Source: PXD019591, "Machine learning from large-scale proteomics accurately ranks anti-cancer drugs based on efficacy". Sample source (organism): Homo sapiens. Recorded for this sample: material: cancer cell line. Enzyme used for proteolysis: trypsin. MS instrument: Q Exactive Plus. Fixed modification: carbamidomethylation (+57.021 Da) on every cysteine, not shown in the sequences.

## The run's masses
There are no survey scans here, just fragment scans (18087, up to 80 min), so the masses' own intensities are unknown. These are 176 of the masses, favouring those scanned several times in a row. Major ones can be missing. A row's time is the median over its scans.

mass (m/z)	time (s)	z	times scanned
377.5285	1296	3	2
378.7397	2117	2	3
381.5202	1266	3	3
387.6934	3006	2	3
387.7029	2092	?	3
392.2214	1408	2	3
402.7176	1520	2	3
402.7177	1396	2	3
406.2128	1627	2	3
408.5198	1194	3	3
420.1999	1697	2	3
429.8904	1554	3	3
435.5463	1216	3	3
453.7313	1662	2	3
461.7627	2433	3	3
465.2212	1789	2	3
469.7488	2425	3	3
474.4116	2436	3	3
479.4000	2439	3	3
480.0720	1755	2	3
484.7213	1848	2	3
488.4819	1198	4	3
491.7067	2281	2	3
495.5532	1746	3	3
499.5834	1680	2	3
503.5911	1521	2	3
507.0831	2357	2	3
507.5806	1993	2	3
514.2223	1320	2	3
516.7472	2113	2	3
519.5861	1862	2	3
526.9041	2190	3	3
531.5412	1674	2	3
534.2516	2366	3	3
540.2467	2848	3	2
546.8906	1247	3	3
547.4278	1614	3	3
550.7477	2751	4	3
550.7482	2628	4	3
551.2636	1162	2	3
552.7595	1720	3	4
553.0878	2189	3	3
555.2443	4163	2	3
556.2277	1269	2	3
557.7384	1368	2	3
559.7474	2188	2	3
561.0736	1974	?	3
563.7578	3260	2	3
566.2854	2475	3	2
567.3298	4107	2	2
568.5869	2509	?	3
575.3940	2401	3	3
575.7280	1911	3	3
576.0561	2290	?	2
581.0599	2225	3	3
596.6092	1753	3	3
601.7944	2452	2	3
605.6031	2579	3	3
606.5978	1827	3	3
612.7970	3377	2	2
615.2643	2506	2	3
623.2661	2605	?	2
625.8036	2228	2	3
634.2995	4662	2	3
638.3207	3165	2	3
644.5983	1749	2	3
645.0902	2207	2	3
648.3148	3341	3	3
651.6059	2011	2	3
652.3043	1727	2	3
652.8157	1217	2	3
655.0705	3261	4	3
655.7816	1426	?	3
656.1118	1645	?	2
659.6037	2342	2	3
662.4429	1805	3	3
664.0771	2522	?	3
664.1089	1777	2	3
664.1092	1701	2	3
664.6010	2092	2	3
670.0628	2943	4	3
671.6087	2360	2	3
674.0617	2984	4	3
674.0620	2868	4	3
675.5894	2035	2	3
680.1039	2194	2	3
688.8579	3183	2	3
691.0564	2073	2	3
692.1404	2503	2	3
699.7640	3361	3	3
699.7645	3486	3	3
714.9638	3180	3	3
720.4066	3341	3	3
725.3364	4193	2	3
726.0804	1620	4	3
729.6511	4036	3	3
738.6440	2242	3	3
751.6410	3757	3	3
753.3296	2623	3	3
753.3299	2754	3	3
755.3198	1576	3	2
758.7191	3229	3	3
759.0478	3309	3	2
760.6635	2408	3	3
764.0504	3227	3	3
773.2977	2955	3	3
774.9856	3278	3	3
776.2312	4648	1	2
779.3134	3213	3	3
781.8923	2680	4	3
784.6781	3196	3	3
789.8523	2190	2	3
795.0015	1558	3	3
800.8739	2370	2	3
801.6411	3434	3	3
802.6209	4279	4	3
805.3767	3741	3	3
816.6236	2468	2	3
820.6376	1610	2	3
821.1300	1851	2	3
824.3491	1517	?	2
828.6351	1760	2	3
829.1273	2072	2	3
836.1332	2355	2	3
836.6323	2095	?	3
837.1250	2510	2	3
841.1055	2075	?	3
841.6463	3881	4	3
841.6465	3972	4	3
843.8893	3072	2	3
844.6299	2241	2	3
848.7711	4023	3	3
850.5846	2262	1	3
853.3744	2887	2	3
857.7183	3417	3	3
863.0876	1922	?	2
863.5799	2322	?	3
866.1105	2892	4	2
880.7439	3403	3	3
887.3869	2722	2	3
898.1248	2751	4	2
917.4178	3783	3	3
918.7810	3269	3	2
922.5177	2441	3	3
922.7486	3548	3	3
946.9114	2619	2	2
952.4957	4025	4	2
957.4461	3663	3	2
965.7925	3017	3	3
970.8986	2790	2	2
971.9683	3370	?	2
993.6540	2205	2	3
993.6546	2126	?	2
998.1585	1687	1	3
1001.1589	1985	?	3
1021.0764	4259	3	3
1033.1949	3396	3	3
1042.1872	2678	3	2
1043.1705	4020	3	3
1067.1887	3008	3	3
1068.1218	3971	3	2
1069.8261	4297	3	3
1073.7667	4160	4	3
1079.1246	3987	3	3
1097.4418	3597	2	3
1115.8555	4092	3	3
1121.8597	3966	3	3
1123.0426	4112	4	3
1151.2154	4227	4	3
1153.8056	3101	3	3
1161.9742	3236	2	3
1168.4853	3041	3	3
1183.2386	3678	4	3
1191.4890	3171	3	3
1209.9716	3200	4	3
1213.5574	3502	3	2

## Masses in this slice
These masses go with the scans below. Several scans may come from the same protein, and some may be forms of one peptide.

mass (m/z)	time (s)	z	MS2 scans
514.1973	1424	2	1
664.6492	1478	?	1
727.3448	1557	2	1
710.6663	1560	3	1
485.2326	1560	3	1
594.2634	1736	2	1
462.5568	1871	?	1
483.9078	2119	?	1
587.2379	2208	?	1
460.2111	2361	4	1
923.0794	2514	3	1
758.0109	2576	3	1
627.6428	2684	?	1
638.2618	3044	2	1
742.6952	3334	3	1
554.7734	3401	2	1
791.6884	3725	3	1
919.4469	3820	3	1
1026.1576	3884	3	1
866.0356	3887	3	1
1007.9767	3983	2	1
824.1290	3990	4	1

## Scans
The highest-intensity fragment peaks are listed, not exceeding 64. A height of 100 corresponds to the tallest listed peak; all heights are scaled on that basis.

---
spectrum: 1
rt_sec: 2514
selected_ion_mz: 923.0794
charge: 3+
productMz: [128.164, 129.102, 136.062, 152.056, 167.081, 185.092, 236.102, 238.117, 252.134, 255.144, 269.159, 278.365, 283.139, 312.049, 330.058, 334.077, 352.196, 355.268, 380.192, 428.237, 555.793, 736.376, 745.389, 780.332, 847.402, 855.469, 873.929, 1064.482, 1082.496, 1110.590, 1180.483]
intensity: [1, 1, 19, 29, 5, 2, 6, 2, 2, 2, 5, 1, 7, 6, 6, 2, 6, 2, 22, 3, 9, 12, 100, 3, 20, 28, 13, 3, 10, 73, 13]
Ion assignments: 855.469: y8, 428.237: y8++, 1110.590: y11 +PSA, 555.793: y11++, 745.389: y15++, 255.144: y2-NH3, 167.081: b2-H3PO4, 334.077: b3-H3PO4, 1180.483: b11-H3PO4, 780.332: b15-H3PO4++, 185.092: int PS, 252.134: int PPG, 283.139: int GQP, 380.192: int GQPP
Ranking:
  S(ph)PS(ph)PPTQHTGQPPGQPSAPSQLSAPR: tentative
From: Rho GTPase-activating protein 17 (ARHGAP17, Q68EM7), if the peptide is right

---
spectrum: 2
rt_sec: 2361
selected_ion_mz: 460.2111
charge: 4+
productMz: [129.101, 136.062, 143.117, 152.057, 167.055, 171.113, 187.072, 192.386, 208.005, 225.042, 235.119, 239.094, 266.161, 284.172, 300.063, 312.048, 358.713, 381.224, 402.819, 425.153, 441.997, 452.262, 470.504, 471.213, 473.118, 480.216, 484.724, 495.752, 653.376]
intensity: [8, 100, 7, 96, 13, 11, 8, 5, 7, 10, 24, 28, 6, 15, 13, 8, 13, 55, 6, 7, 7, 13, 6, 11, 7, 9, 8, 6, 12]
Ion assignments: 284.172: y2 +HK, 381.224: y3 +P, 452.262: y4 +A, 425.153: b3 +TRS(ph), 129.101: y1-H2O, 266.161: y2-H2O, 480.216: b9-H3PO4++
Ranking:
  TRS(ph)PS(ph)PTLGESLAPHK: speculative
  TRS(ph)PSPTLGES(ph)LAPHK: speculative
  TRSPS(ph)PTLGES(ph)LAPHK: speculative
  TRS(ph)PSPT(ph)LGESLAPHK: speculative
The site of the modification is ambiguous.
From: Pleckstrin homology-like domain family B member 1 (PHLDB1, Q86UU1), if the peptide is right

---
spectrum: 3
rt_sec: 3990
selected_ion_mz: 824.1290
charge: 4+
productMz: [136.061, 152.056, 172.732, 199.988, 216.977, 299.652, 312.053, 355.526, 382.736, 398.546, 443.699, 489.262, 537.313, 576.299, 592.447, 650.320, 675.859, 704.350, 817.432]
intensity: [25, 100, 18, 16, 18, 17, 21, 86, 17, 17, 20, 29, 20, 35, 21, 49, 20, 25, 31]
Ion assignments: 489.262: y5, 576.299: y6 +S, 704.350: y7 +Q, 817.432: y8 +L, 650.320: b7-H3PO4
Ranking:
  HSVTAAT(ph)PPPS(ph)PTSGESGDLLSNLLQSPSSAK: speculative
  HSVTAAT(ph)PPPSPTSGESGDLLS(ph)NLLQSPSSAK: speculative
  HS(ph)VTAATPPPS(ph)PTSGESGDLLSNLLQSPSSAK: speculative
The site of the modification is ambiguous.
From: Exportin-6 (XPO6, Q96QU8), if the peptide is right

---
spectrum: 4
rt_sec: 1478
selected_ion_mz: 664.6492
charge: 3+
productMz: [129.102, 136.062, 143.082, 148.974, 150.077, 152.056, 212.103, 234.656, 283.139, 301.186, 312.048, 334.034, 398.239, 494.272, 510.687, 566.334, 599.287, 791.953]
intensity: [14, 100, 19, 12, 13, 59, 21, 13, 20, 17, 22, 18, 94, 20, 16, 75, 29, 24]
Ion assignments: 301.186: y3 +PGK, 398.239: y4 +P, 566.334: y6 +PA, 143.082: b2 +AA, 129.102: y1-H2O, 212.103: b3-H3PO4, 283.139: b4-H3PO4
Ranking:
  AAS(ph)APAKGT(ph)PGKGATPAPPGK: speculative
  AAS(ph)APAKGTPGKGAT(ph)PAPPGK: speculative
  AASAPAKGT(ph)PGKGAT(ph)PAPPGK: speculative
The site of the modification is ambiguous.
From: Treacle protein (TCOF1, Q13428)

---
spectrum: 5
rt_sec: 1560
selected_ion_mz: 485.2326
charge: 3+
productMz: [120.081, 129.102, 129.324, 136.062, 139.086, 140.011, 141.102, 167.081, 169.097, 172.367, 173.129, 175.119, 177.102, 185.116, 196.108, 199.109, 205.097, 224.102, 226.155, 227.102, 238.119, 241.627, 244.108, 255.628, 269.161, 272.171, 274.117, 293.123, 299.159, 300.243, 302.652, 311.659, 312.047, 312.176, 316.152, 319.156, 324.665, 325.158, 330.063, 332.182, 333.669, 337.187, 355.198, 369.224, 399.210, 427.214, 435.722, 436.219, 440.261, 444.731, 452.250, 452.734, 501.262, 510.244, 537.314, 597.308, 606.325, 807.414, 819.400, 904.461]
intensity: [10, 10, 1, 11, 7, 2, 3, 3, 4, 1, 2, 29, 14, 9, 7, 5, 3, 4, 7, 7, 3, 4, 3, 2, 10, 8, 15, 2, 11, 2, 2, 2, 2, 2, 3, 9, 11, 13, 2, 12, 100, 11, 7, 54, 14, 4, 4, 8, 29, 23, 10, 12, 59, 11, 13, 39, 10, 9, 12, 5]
Ion assignments: 175.119: y1 +R, 272.171: y2 +P, 369.224: y3 +P, 185.116: y3++, 440.261: y4 +A, 537.314: y5 +P, 269.161: y5++, 226.155: b2 +KP, 355.198: b3 +E, 452.250: b4 +P, 606.325: b6 +PG, 332.182: y7-H3PO4++, 807.414: y9-H3PO4, 904.461: y10-H3PO4, 452.734: y10-H3PO4++, 501.262: y11-H3PO4++, 337.187: b3-H2O, 169.097: b3-H2O++, 819.400: b9-H3PO4, 199.109: int PE-CO, 227.102: int PE
Ranking:
  KPEPPGSGS(ph)PAPPR: good
  KPEPPGS(ph)GSPAPPR: speculative
The site of the modification is ambiguous.
From: G patch domain-containing protein 8 (GPATCH8, Q9UKJ3)

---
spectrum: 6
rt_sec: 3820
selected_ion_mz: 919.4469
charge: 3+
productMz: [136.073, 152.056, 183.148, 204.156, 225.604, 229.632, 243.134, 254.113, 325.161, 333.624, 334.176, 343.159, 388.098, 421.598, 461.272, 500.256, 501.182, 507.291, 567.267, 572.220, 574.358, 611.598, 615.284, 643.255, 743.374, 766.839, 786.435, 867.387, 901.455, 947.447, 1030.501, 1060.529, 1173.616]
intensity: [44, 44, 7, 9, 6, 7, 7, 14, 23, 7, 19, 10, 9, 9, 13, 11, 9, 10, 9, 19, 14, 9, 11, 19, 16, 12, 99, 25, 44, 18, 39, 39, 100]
Ion assignments: 461.272: y5, 574.358: y6 +L, 786.435: y8 +PD, 901.455: y9 +D, 1030.501: y10 +E, 743.374: y15++, 325.161: b5++, 947.447: b9-H3PO4, 1060.529: b10-H3PO4, 1173.616: b11-H3PO4, 243.134: int LE, 343.159: int PSSA, 136.073: immonium Y
Ranking:
  KYDLES(ph)ASAILPSSAIEDPDLGSLGK: tentative
  KYDLESAS(ph)AILPSSAIEDPDLGSLGK: tentative
The site of the modification is ambiguous.
From: Rab11 family-interacting protein 5 (RAB11FIP5, Q9BXF6)

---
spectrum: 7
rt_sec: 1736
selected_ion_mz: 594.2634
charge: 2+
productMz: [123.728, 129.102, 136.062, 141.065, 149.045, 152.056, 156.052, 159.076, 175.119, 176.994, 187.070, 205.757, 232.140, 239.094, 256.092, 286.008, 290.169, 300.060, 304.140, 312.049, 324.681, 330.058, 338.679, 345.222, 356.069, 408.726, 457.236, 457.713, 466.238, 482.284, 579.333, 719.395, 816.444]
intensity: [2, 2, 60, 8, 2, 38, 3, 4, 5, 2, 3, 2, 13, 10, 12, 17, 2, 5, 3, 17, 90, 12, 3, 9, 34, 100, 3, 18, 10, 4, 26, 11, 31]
Ion assignments: 175.119: y1 +R, 232.140: y2 +G, 345.222: y3 +I, 482.284: y4 +H, 579.333: y5 +P, 290.169: y5++, 457.713: y8++ +PAS(ph), 159.076: b2 +AS, 324.681: y6-H3PO4++, 719.395: y7-H3PO4, 816.444: y8-H3PO4, 408.726: y8-H3PO4++, 466.238: y9-H3PO4++, 141.065: b2-H2O, 256.092: b3-H2O
Ranking:
  ASDPAS(ph)PHIGR: firm
From: Supervillin (SVIL, O95425)

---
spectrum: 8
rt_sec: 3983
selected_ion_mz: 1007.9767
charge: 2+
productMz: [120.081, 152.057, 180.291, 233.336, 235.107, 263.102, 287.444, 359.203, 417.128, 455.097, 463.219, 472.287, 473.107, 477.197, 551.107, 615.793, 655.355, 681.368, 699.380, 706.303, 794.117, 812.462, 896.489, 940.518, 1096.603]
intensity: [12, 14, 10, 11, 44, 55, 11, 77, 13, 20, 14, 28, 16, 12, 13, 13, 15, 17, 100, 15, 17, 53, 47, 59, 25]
Ion assignments: 359.203: y3 +PSR, 472.287: y4 +L, 263.102: b2 +DF, 463.219: b4 +LS, 706.303: b6 +NE, 699.380: y7-H3PO4, 812.462: y8-H3PO4, 940.518: y10-H3PO4, 235.107: a2, 120.081: immonium F
Ranking:
  DFLSNEASLGAIGTS(ph)LPSR: tentative
  DFLSNEASLGAIGT(ph)SLPSR: speculative
The site of the modification is ambiguous.
From: Ankyrin repeat and IBR domain-containing protein 1 (ANKIB1, Q9P2G1)

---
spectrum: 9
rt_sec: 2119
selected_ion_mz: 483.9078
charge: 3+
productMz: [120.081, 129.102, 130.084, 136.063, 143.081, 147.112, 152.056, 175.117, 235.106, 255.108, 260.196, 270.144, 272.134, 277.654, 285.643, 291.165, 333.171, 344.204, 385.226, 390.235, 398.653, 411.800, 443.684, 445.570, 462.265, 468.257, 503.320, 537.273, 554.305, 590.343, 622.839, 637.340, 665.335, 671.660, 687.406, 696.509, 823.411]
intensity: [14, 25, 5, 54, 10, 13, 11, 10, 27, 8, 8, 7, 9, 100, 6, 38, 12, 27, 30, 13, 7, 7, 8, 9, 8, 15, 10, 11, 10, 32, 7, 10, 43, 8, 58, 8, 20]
Ion assignments: 147.112: y1 +K, 291.165: y3 +GS, 390.235: y4 +V, 503.320: y5 +L, 590.343: y6 +S, 687.406: y7 +P, 344.204: y7++, 272.134: b2 +DR, 468.257: b4 +PV, 129.102: y1-H2O, 130.084: y1-NH3, 255.108: b2-NH3, 537.273: b5-H3PO4, 665.335: b6-H3PO4, 333.171: b6-H3PO4++
Ranking:
  DRPVS(ph)QPSLVGSK: firm
From: Serine/threonine-protein kinase WNK1 (WNK1, Q9H4A3)

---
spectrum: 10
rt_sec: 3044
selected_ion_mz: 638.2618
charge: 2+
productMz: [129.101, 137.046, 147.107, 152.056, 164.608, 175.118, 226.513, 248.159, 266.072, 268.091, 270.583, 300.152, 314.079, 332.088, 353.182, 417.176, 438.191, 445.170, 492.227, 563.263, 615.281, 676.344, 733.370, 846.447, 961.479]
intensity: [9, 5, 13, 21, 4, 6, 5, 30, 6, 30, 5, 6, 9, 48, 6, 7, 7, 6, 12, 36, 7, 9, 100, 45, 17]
Ion assignments: 248.159: y2 +TK, 492.227: y4 +DE, 563.263: y5 +A, 676.344: y6 +I, 733.370: y7 +G, 846.447: y8 +L, 961.479: y9 +D, 129.101: y1-H2O, 332.088: b3-H3PO4, 445.170: b4-H3PO4, 615.281: b6-H3PO4, 300.152: int IAD
Ranking:
  S(ph)M(ox)DLGIADETK: firm
From: Partitioning defective 3 homolog (PARD3, Q8TEW0)

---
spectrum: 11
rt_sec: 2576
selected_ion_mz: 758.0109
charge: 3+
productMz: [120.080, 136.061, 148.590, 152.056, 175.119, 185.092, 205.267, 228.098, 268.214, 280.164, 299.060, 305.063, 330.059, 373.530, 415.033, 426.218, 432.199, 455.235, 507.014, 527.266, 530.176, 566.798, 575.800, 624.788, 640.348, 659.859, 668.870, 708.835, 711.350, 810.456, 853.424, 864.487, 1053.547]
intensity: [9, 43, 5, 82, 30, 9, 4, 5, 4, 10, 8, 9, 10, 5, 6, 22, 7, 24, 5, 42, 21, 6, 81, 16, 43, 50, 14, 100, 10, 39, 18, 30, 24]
Ion assignments: 175.119: y1 +R, 426.218: y4 +GGH, 527.266: y5 +T, 640.348: y6 +L, 810.456: y8 +GL, 1053.547: y10 +NE, 305.063: b2 +HS(ph), 530.176: b4 +PQ, 432.199: b4-H3PO4, 120.080: immonium F
Ranking:
  HS(ph)PQPSPSSSFNEGLLTGGHR: good
From: Angiomotin-like protein 2 (AMOTL2, Q9Y2J4)

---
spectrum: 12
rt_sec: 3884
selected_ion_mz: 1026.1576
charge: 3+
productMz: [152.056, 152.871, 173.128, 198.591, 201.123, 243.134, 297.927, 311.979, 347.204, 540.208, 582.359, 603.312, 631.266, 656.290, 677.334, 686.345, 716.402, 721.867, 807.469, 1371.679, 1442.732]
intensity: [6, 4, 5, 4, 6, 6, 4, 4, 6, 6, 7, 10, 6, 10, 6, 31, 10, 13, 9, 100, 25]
Ion assignments: 347.204: y3 +ATR, 603.312: y5 +QQ, 716.402: y6 +L, 1371.679: y12, 686.345: y12++, 1442.732: y13 +A, 721.867: y13++, 677.334: y12-H2O++, 173.128: int SL-CO, 201.123: int SL, 243.134: int LE, 656.290: int PEDSQV
Ranking:
  GGAGTGGTGS(ph)PQASLEILAPEDSQVLQQATR: tentative
  GGAGTGGTGSPQAS(ph)LEILAPEDSQVLQQATR: speculative
  GGAGT(ph)GGTGSPQASLEILAPEDSQVLQQATR: speculative
  GGAGTGGT(ph)GSPQASLEILAPEDSQVLQQATR: speculative
The site of the modification is ambiguous.
From: Angiomotin-like protein 2 (AMOTL2, Q9Y2J4), if the peptide is right

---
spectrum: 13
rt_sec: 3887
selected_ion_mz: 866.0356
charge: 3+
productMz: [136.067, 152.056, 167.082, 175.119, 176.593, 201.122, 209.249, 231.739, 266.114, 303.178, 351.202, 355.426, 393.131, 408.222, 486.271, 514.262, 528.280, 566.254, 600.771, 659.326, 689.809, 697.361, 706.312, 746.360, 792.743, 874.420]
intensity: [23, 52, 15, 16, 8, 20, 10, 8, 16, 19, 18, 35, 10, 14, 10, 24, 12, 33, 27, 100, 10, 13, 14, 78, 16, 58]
Ion assignments: 175.119: y1 +R, 303.178: y2 +Q, 659.326: y5 +PCV, 746.360: y6 +S, 874.420: y7 +Q, 566.254: y9++ +PC, 351.202: b4-H3PO4, 514.262: b5-H3PO4, 201.122: int SL
Ranking:
  LS(ph)PAYSLGSLTGAS(ph)PCQSPCVQR: tentative
  LSPAYSLGS(ph)LTGAS(ph)PCQSPCVQR: speculative
  LSPAYS(ph)LGSLTGAS(ph)PCQSPCVQR: speculative
  LSPAYSLGSLT(ph)GAS(ph)PCQSPCVQR: speculative
The site of the modification is ambiguous.
From: Pleckstrin homology-like domain family B member 1 (PHLDB1, Q86UU1), if the peptide is right

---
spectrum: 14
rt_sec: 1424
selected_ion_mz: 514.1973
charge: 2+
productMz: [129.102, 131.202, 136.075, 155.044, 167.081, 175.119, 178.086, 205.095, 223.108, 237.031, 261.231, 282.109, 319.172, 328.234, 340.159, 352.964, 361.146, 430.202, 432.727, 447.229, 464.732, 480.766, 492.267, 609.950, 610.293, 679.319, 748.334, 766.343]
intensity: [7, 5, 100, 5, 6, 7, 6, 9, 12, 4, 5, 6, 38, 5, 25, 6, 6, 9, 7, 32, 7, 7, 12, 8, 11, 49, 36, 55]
Ion assignments: 175.119: y1 +R, 319.172: y3 +GS, 447.229: y4 +Q, 610.293: y5 +Y, 430.202: y4-NH3, 679.319: y6-H3PO4, 340.159: y6-H3PO4++, 766.343: y7-H3PO4, 223.108: a2, 136.075: immonium Y
Ranking:
  YSS(ph)YQGSR: good
From: Partitioning defective 3 homolog (PARD3, Q8TEW0)

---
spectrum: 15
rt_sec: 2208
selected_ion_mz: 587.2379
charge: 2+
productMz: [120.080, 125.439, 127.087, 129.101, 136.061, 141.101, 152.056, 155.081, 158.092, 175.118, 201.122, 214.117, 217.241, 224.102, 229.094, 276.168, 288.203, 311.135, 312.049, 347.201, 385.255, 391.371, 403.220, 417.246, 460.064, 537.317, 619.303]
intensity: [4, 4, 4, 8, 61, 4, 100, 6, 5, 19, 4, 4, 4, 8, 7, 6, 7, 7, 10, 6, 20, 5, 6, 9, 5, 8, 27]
Ion assignments: 175.118: y1 +R, 288.203: y2 +I, 385.255: y3 +P, 155.081: b2 +GP, 158.092: y1-NH3, 224.102: b3-H3PO4, 127.087: a2
Ranking:
  GPS(ph)QATS(ph)PIR: fair
  GPSQAT(ph)S(ph)PIR: speculative
  GPS(ph)QAT(ph)SPIR: speculative
The site of the modification is ambiguous.
From: [F-actin]-monooxygenase MICAL3 (MICAL3, Q7RTP6)

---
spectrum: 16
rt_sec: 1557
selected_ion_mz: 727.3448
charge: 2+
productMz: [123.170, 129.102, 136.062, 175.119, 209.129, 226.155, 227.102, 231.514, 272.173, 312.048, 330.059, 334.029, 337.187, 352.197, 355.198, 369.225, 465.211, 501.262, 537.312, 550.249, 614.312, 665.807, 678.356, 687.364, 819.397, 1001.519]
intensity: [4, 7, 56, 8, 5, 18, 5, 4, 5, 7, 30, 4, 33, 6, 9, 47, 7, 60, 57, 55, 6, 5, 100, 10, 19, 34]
The same neutral mass as scan 5, at another charge and at about the same time. Shared peaks include scan 5's b2, b3, y1, y2, y3 and y5.
Ion assignments: 175.119: y1 +R, 272.173: y2 +P, 369.225: y3 +P, 537.312: y5 +PA, 550.249: y11++, 226.155: b2 +KP, 355.198: b3 +E, 352.197: y3-NH3, 1001.519: y11-H3PO4, 501.262: y11-H3PO4++, 614.312: y13-H3PO4++, 209.129: b2-NH3, 337.187: b3-H2O, 819.397: b9-H3PO4, 678.356: parent-H3PO4++, 227.102: int PE
Ranking:
  KPEPPGSGS(ph)PAPPR: good
  KPEPPGS(ph)GSPAPPR: speculative
The site of the modification is ambiguous.
From: G patch domain-containing protein 8 (GPATCH8, Q9UKJ3)

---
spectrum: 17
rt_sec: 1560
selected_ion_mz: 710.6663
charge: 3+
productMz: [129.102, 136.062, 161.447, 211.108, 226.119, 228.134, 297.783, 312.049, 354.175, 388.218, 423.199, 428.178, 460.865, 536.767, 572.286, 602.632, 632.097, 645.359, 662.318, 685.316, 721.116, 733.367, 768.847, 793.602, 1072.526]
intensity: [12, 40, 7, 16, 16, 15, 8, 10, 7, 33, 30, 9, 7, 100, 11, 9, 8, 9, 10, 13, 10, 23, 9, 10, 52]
Ion assignments: 388.218: y4, 645.359: y6 +EK, 1072.526: y11, 536.767: y11++, 572.286: y12++ +A, 228.134: b2 +VQ, 129.102: y1-H2O, 211.108: b2-NH3, 226.119: int QP, 354.175: int QPQ, 428.178: int PGGTD
Ranking:
  VQPQQS(ph)PAAAPGGTDEKPSGK: good
From: 26S proteasome non-ATPase regulatory subunit 2 (PSMD2, Q13200)

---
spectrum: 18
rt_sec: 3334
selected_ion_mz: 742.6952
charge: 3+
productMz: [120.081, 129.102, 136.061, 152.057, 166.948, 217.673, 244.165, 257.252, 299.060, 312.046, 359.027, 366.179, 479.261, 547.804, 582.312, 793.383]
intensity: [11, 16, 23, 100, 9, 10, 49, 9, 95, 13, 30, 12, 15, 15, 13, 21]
Ion assignments: 244.165: y2 +PK, 547.804: y10++, 366.179: b3 +IDH, 479.261: b4 +L, 129.102: y1-H2O, 582.312: y11-H3PO4++, 793.383: b8-H2O
Ranking:
  IDHLSSSAPGS(ph)PPDLLESVPK: speculative
  IDHLSSS(ph)APGSPPDLLESVPK: speculative
  IDHLSS(ph)SAPGSPPDLLESVPK: speculative
  IDHLS(ph)SSAPGSPPDLLESVPK: speculative
The site of the modification is ambiguous.
From: Roquin-1 (RC3H1, Q5TC82)

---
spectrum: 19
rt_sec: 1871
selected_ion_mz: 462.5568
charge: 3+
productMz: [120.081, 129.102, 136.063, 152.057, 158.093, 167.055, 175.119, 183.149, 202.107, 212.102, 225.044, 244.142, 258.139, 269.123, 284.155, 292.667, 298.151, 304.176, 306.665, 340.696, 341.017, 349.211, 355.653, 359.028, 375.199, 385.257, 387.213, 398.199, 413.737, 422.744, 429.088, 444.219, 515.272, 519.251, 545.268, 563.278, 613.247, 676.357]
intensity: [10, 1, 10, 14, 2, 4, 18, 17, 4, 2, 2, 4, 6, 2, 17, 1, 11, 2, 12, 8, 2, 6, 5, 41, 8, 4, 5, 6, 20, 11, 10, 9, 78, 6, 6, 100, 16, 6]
Ion assignments: 175.119: y1 +R, 375.199: y3 +AE, 563.278: y5 +TS, 676.357: y6 +I, 387.213: y7++ +P, 304.176: b2 +FR, 613.247: b4 +T(ph)Q, 355.653: b5++ +P, 158.093: y1-NH3, 444.219: y4-H2O, 545.268: y5-H2O, 515.272: b4-H3PO4, 258.139: b4-H3PO4++, 306.665: b5-H3PO4++, 120.081: immonium F
Ranking:
  FRT(ph)QPITSAER: firm
From: Supervillin (SVIL, O95425)

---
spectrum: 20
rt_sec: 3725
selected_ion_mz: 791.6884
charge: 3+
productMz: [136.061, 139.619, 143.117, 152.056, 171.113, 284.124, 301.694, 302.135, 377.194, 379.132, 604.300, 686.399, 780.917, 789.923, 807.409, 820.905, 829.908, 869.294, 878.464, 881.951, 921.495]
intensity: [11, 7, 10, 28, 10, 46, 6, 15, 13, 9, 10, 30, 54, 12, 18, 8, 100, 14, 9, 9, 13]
Ion assignments: -
Ranking: not identified

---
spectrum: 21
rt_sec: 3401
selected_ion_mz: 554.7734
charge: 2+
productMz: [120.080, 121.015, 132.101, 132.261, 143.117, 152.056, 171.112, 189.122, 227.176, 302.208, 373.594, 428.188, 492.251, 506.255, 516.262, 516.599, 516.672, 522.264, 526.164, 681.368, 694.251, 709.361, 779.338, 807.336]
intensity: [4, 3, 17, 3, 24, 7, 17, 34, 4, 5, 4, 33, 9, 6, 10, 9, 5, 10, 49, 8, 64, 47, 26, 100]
Ion assignments: 132.101: y1 +L, 189.122: y2 +G, 302.208: y3 +I, 526.164: b4, 694.251: b6 +PA, 807.336: b7 +L, 171.112: y2-H2O, 428.188: b4-H3PO4, 709.361: b7-H3PO4, 779.338: a7, 227.176: int LI
Ranking:
  RSS(ph)DPALIGL: tentative
  RS(ph)SDPALIGL: tentative
The site of the modification is ambiguous.
From: Partitioning defective 3 homolog (PARD3, Q8TEW0)

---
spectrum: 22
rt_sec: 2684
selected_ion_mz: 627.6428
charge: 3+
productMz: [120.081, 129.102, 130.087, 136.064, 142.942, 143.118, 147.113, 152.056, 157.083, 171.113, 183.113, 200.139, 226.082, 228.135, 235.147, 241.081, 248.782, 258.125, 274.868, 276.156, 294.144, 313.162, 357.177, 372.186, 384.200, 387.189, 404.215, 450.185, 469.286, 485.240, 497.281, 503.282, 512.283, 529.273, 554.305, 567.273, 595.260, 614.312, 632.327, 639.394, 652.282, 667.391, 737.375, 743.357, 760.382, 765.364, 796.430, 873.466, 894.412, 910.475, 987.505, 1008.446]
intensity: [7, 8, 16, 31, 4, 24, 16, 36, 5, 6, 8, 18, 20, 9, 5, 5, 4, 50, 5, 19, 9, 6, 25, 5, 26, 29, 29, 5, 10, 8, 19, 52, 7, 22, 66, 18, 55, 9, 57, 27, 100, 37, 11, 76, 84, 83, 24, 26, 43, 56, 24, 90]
Ion assignments: 147.113: y1 +K, 276.156: y2 +E, 404.215: y3 +Q, 503.282: y4 +V, 632.327: y5 +E, 760.382: y6 +Q, 873.466: y7 +I, 987.505: y8 +N, 595.260: b5, 652.282: b6 +G, 765.364: b7 +I, 894.412: b8 +E, 1008.446: b9 +N, 129.102: y1-H2O, 130.087: y1-NH3, 387.189: y3-NH3, 614.312: y5-H2O, 743.357: y6-NH3, 372.186: y6-NH3++, 313.162: b3-H3PO4, 157.083: b3-H3PO4++, 384.200: b4-H3PO4, 497.281: b5-H3PO4, 554.305: b6-H3PO4, 667.391: b7-H3PO4, 796.430: b8-H3PO4, 910.475: b9-H3PO4, 512.283: b10-H3PO4++, 737.375: a7, 143.118: int IG-CO, 171.113: int IG, 200.139: int NI-CO, 228.135: int NI, 357.177: int IEN
Ranking:
  RSS(ph)AIGIENIQEVQEK: tentative
  RS(ph)SAIGIENIQEVQEK: tentative
The site of the modification is ambiguous.
From: Rap1 GTPase-activating protein 1 (RAP1GAP, P47736)

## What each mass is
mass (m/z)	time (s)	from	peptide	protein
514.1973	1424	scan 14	YSS(ph)YQGSR	PARD3
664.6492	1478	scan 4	AAS(ph)APAKGT(ph)PGKGATPAPPGK (site uncertain)	TCOF1
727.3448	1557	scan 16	KPEPPGSGS(ph)PAPPR (site uncertain)	GPATCH8
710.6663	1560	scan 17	VQPQQS(ph)PAAAPGGTDEKPSGK	PSMD2
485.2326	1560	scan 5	KPEPPGSGS(ph)PAPPR (site uncertain)	GPATCH8
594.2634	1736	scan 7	ASDPAS(ph)PHIGR	SVIL
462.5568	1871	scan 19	FRT(ph)QPITSAER	SVIL
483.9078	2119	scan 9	DRPVS(ph)QPSLVGSK	WNK1
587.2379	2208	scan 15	GPS(ph)QATS(ph)PIR (site uncertain)	MICAL3
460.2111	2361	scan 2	TRS(ph)PS(ph)PTLGESLAPHK (only a guess)	PHLDB1, if the peptide is right
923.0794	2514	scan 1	S(ph)PS(ph)PPTQHTGQPPGQPSAPSQLSAPR (only a guess)	ARHGAP17, if the peptide is right
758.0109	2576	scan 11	HS(ph)PQPSPSSSFNEGLLTGGHR	AMOTL2
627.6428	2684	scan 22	RSS(ph)AIGIENIQEVQEK (site uncertain)	RAP1GAP
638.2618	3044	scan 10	S(ph)M(ox)DLGIADETK	PARD3
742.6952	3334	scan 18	IDHLSSSAPGS(ph)PPDLLESVPK (site uncertain)	RC3H1
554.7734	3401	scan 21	RSS(ph)DPALIGL (site uncertain)	PARD3
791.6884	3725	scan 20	not assigned	-
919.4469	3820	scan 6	KYDLES(ph)ASAILPSSAIEDPDLGSLGK (site uncertain)	RAB11FIP5
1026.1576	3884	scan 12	GGAGTGGTGS(ph)PQASLEILAPEDSQVLQQATR (only a guess)	AMOTL2, if the peptide is right
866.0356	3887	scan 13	LS(ph)PAYSLGSLTGAS(ph)PCQSPCVQR (uncertain)	PHLDB1, if the peptide is right
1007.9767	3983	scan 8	DFLSNEASLGAIGTS(ph)LPSR (site uncertain)	ANKIB1
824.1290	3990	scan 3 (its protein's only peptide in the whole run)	HSVTAAT(ph)PPPS(ph)PTSGESGDLLSNLLQSPSSAK (only a guess)	XPO6, if the peptide is right (rests on one peptide)

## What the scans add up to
- Scans 7 and 19: 2 peptides of Supervillin (SVIL, O95425). These scans cover residues 45-55 and 655-665 of its 2214 residues.
- Scans 10, 14 and 21: 3 peptides of Partitioning defective 3 homolog (PARD3, Q8TEW0). These scans cover residues 142-151, 852-862 and 1259-1266 of its 1356 residues.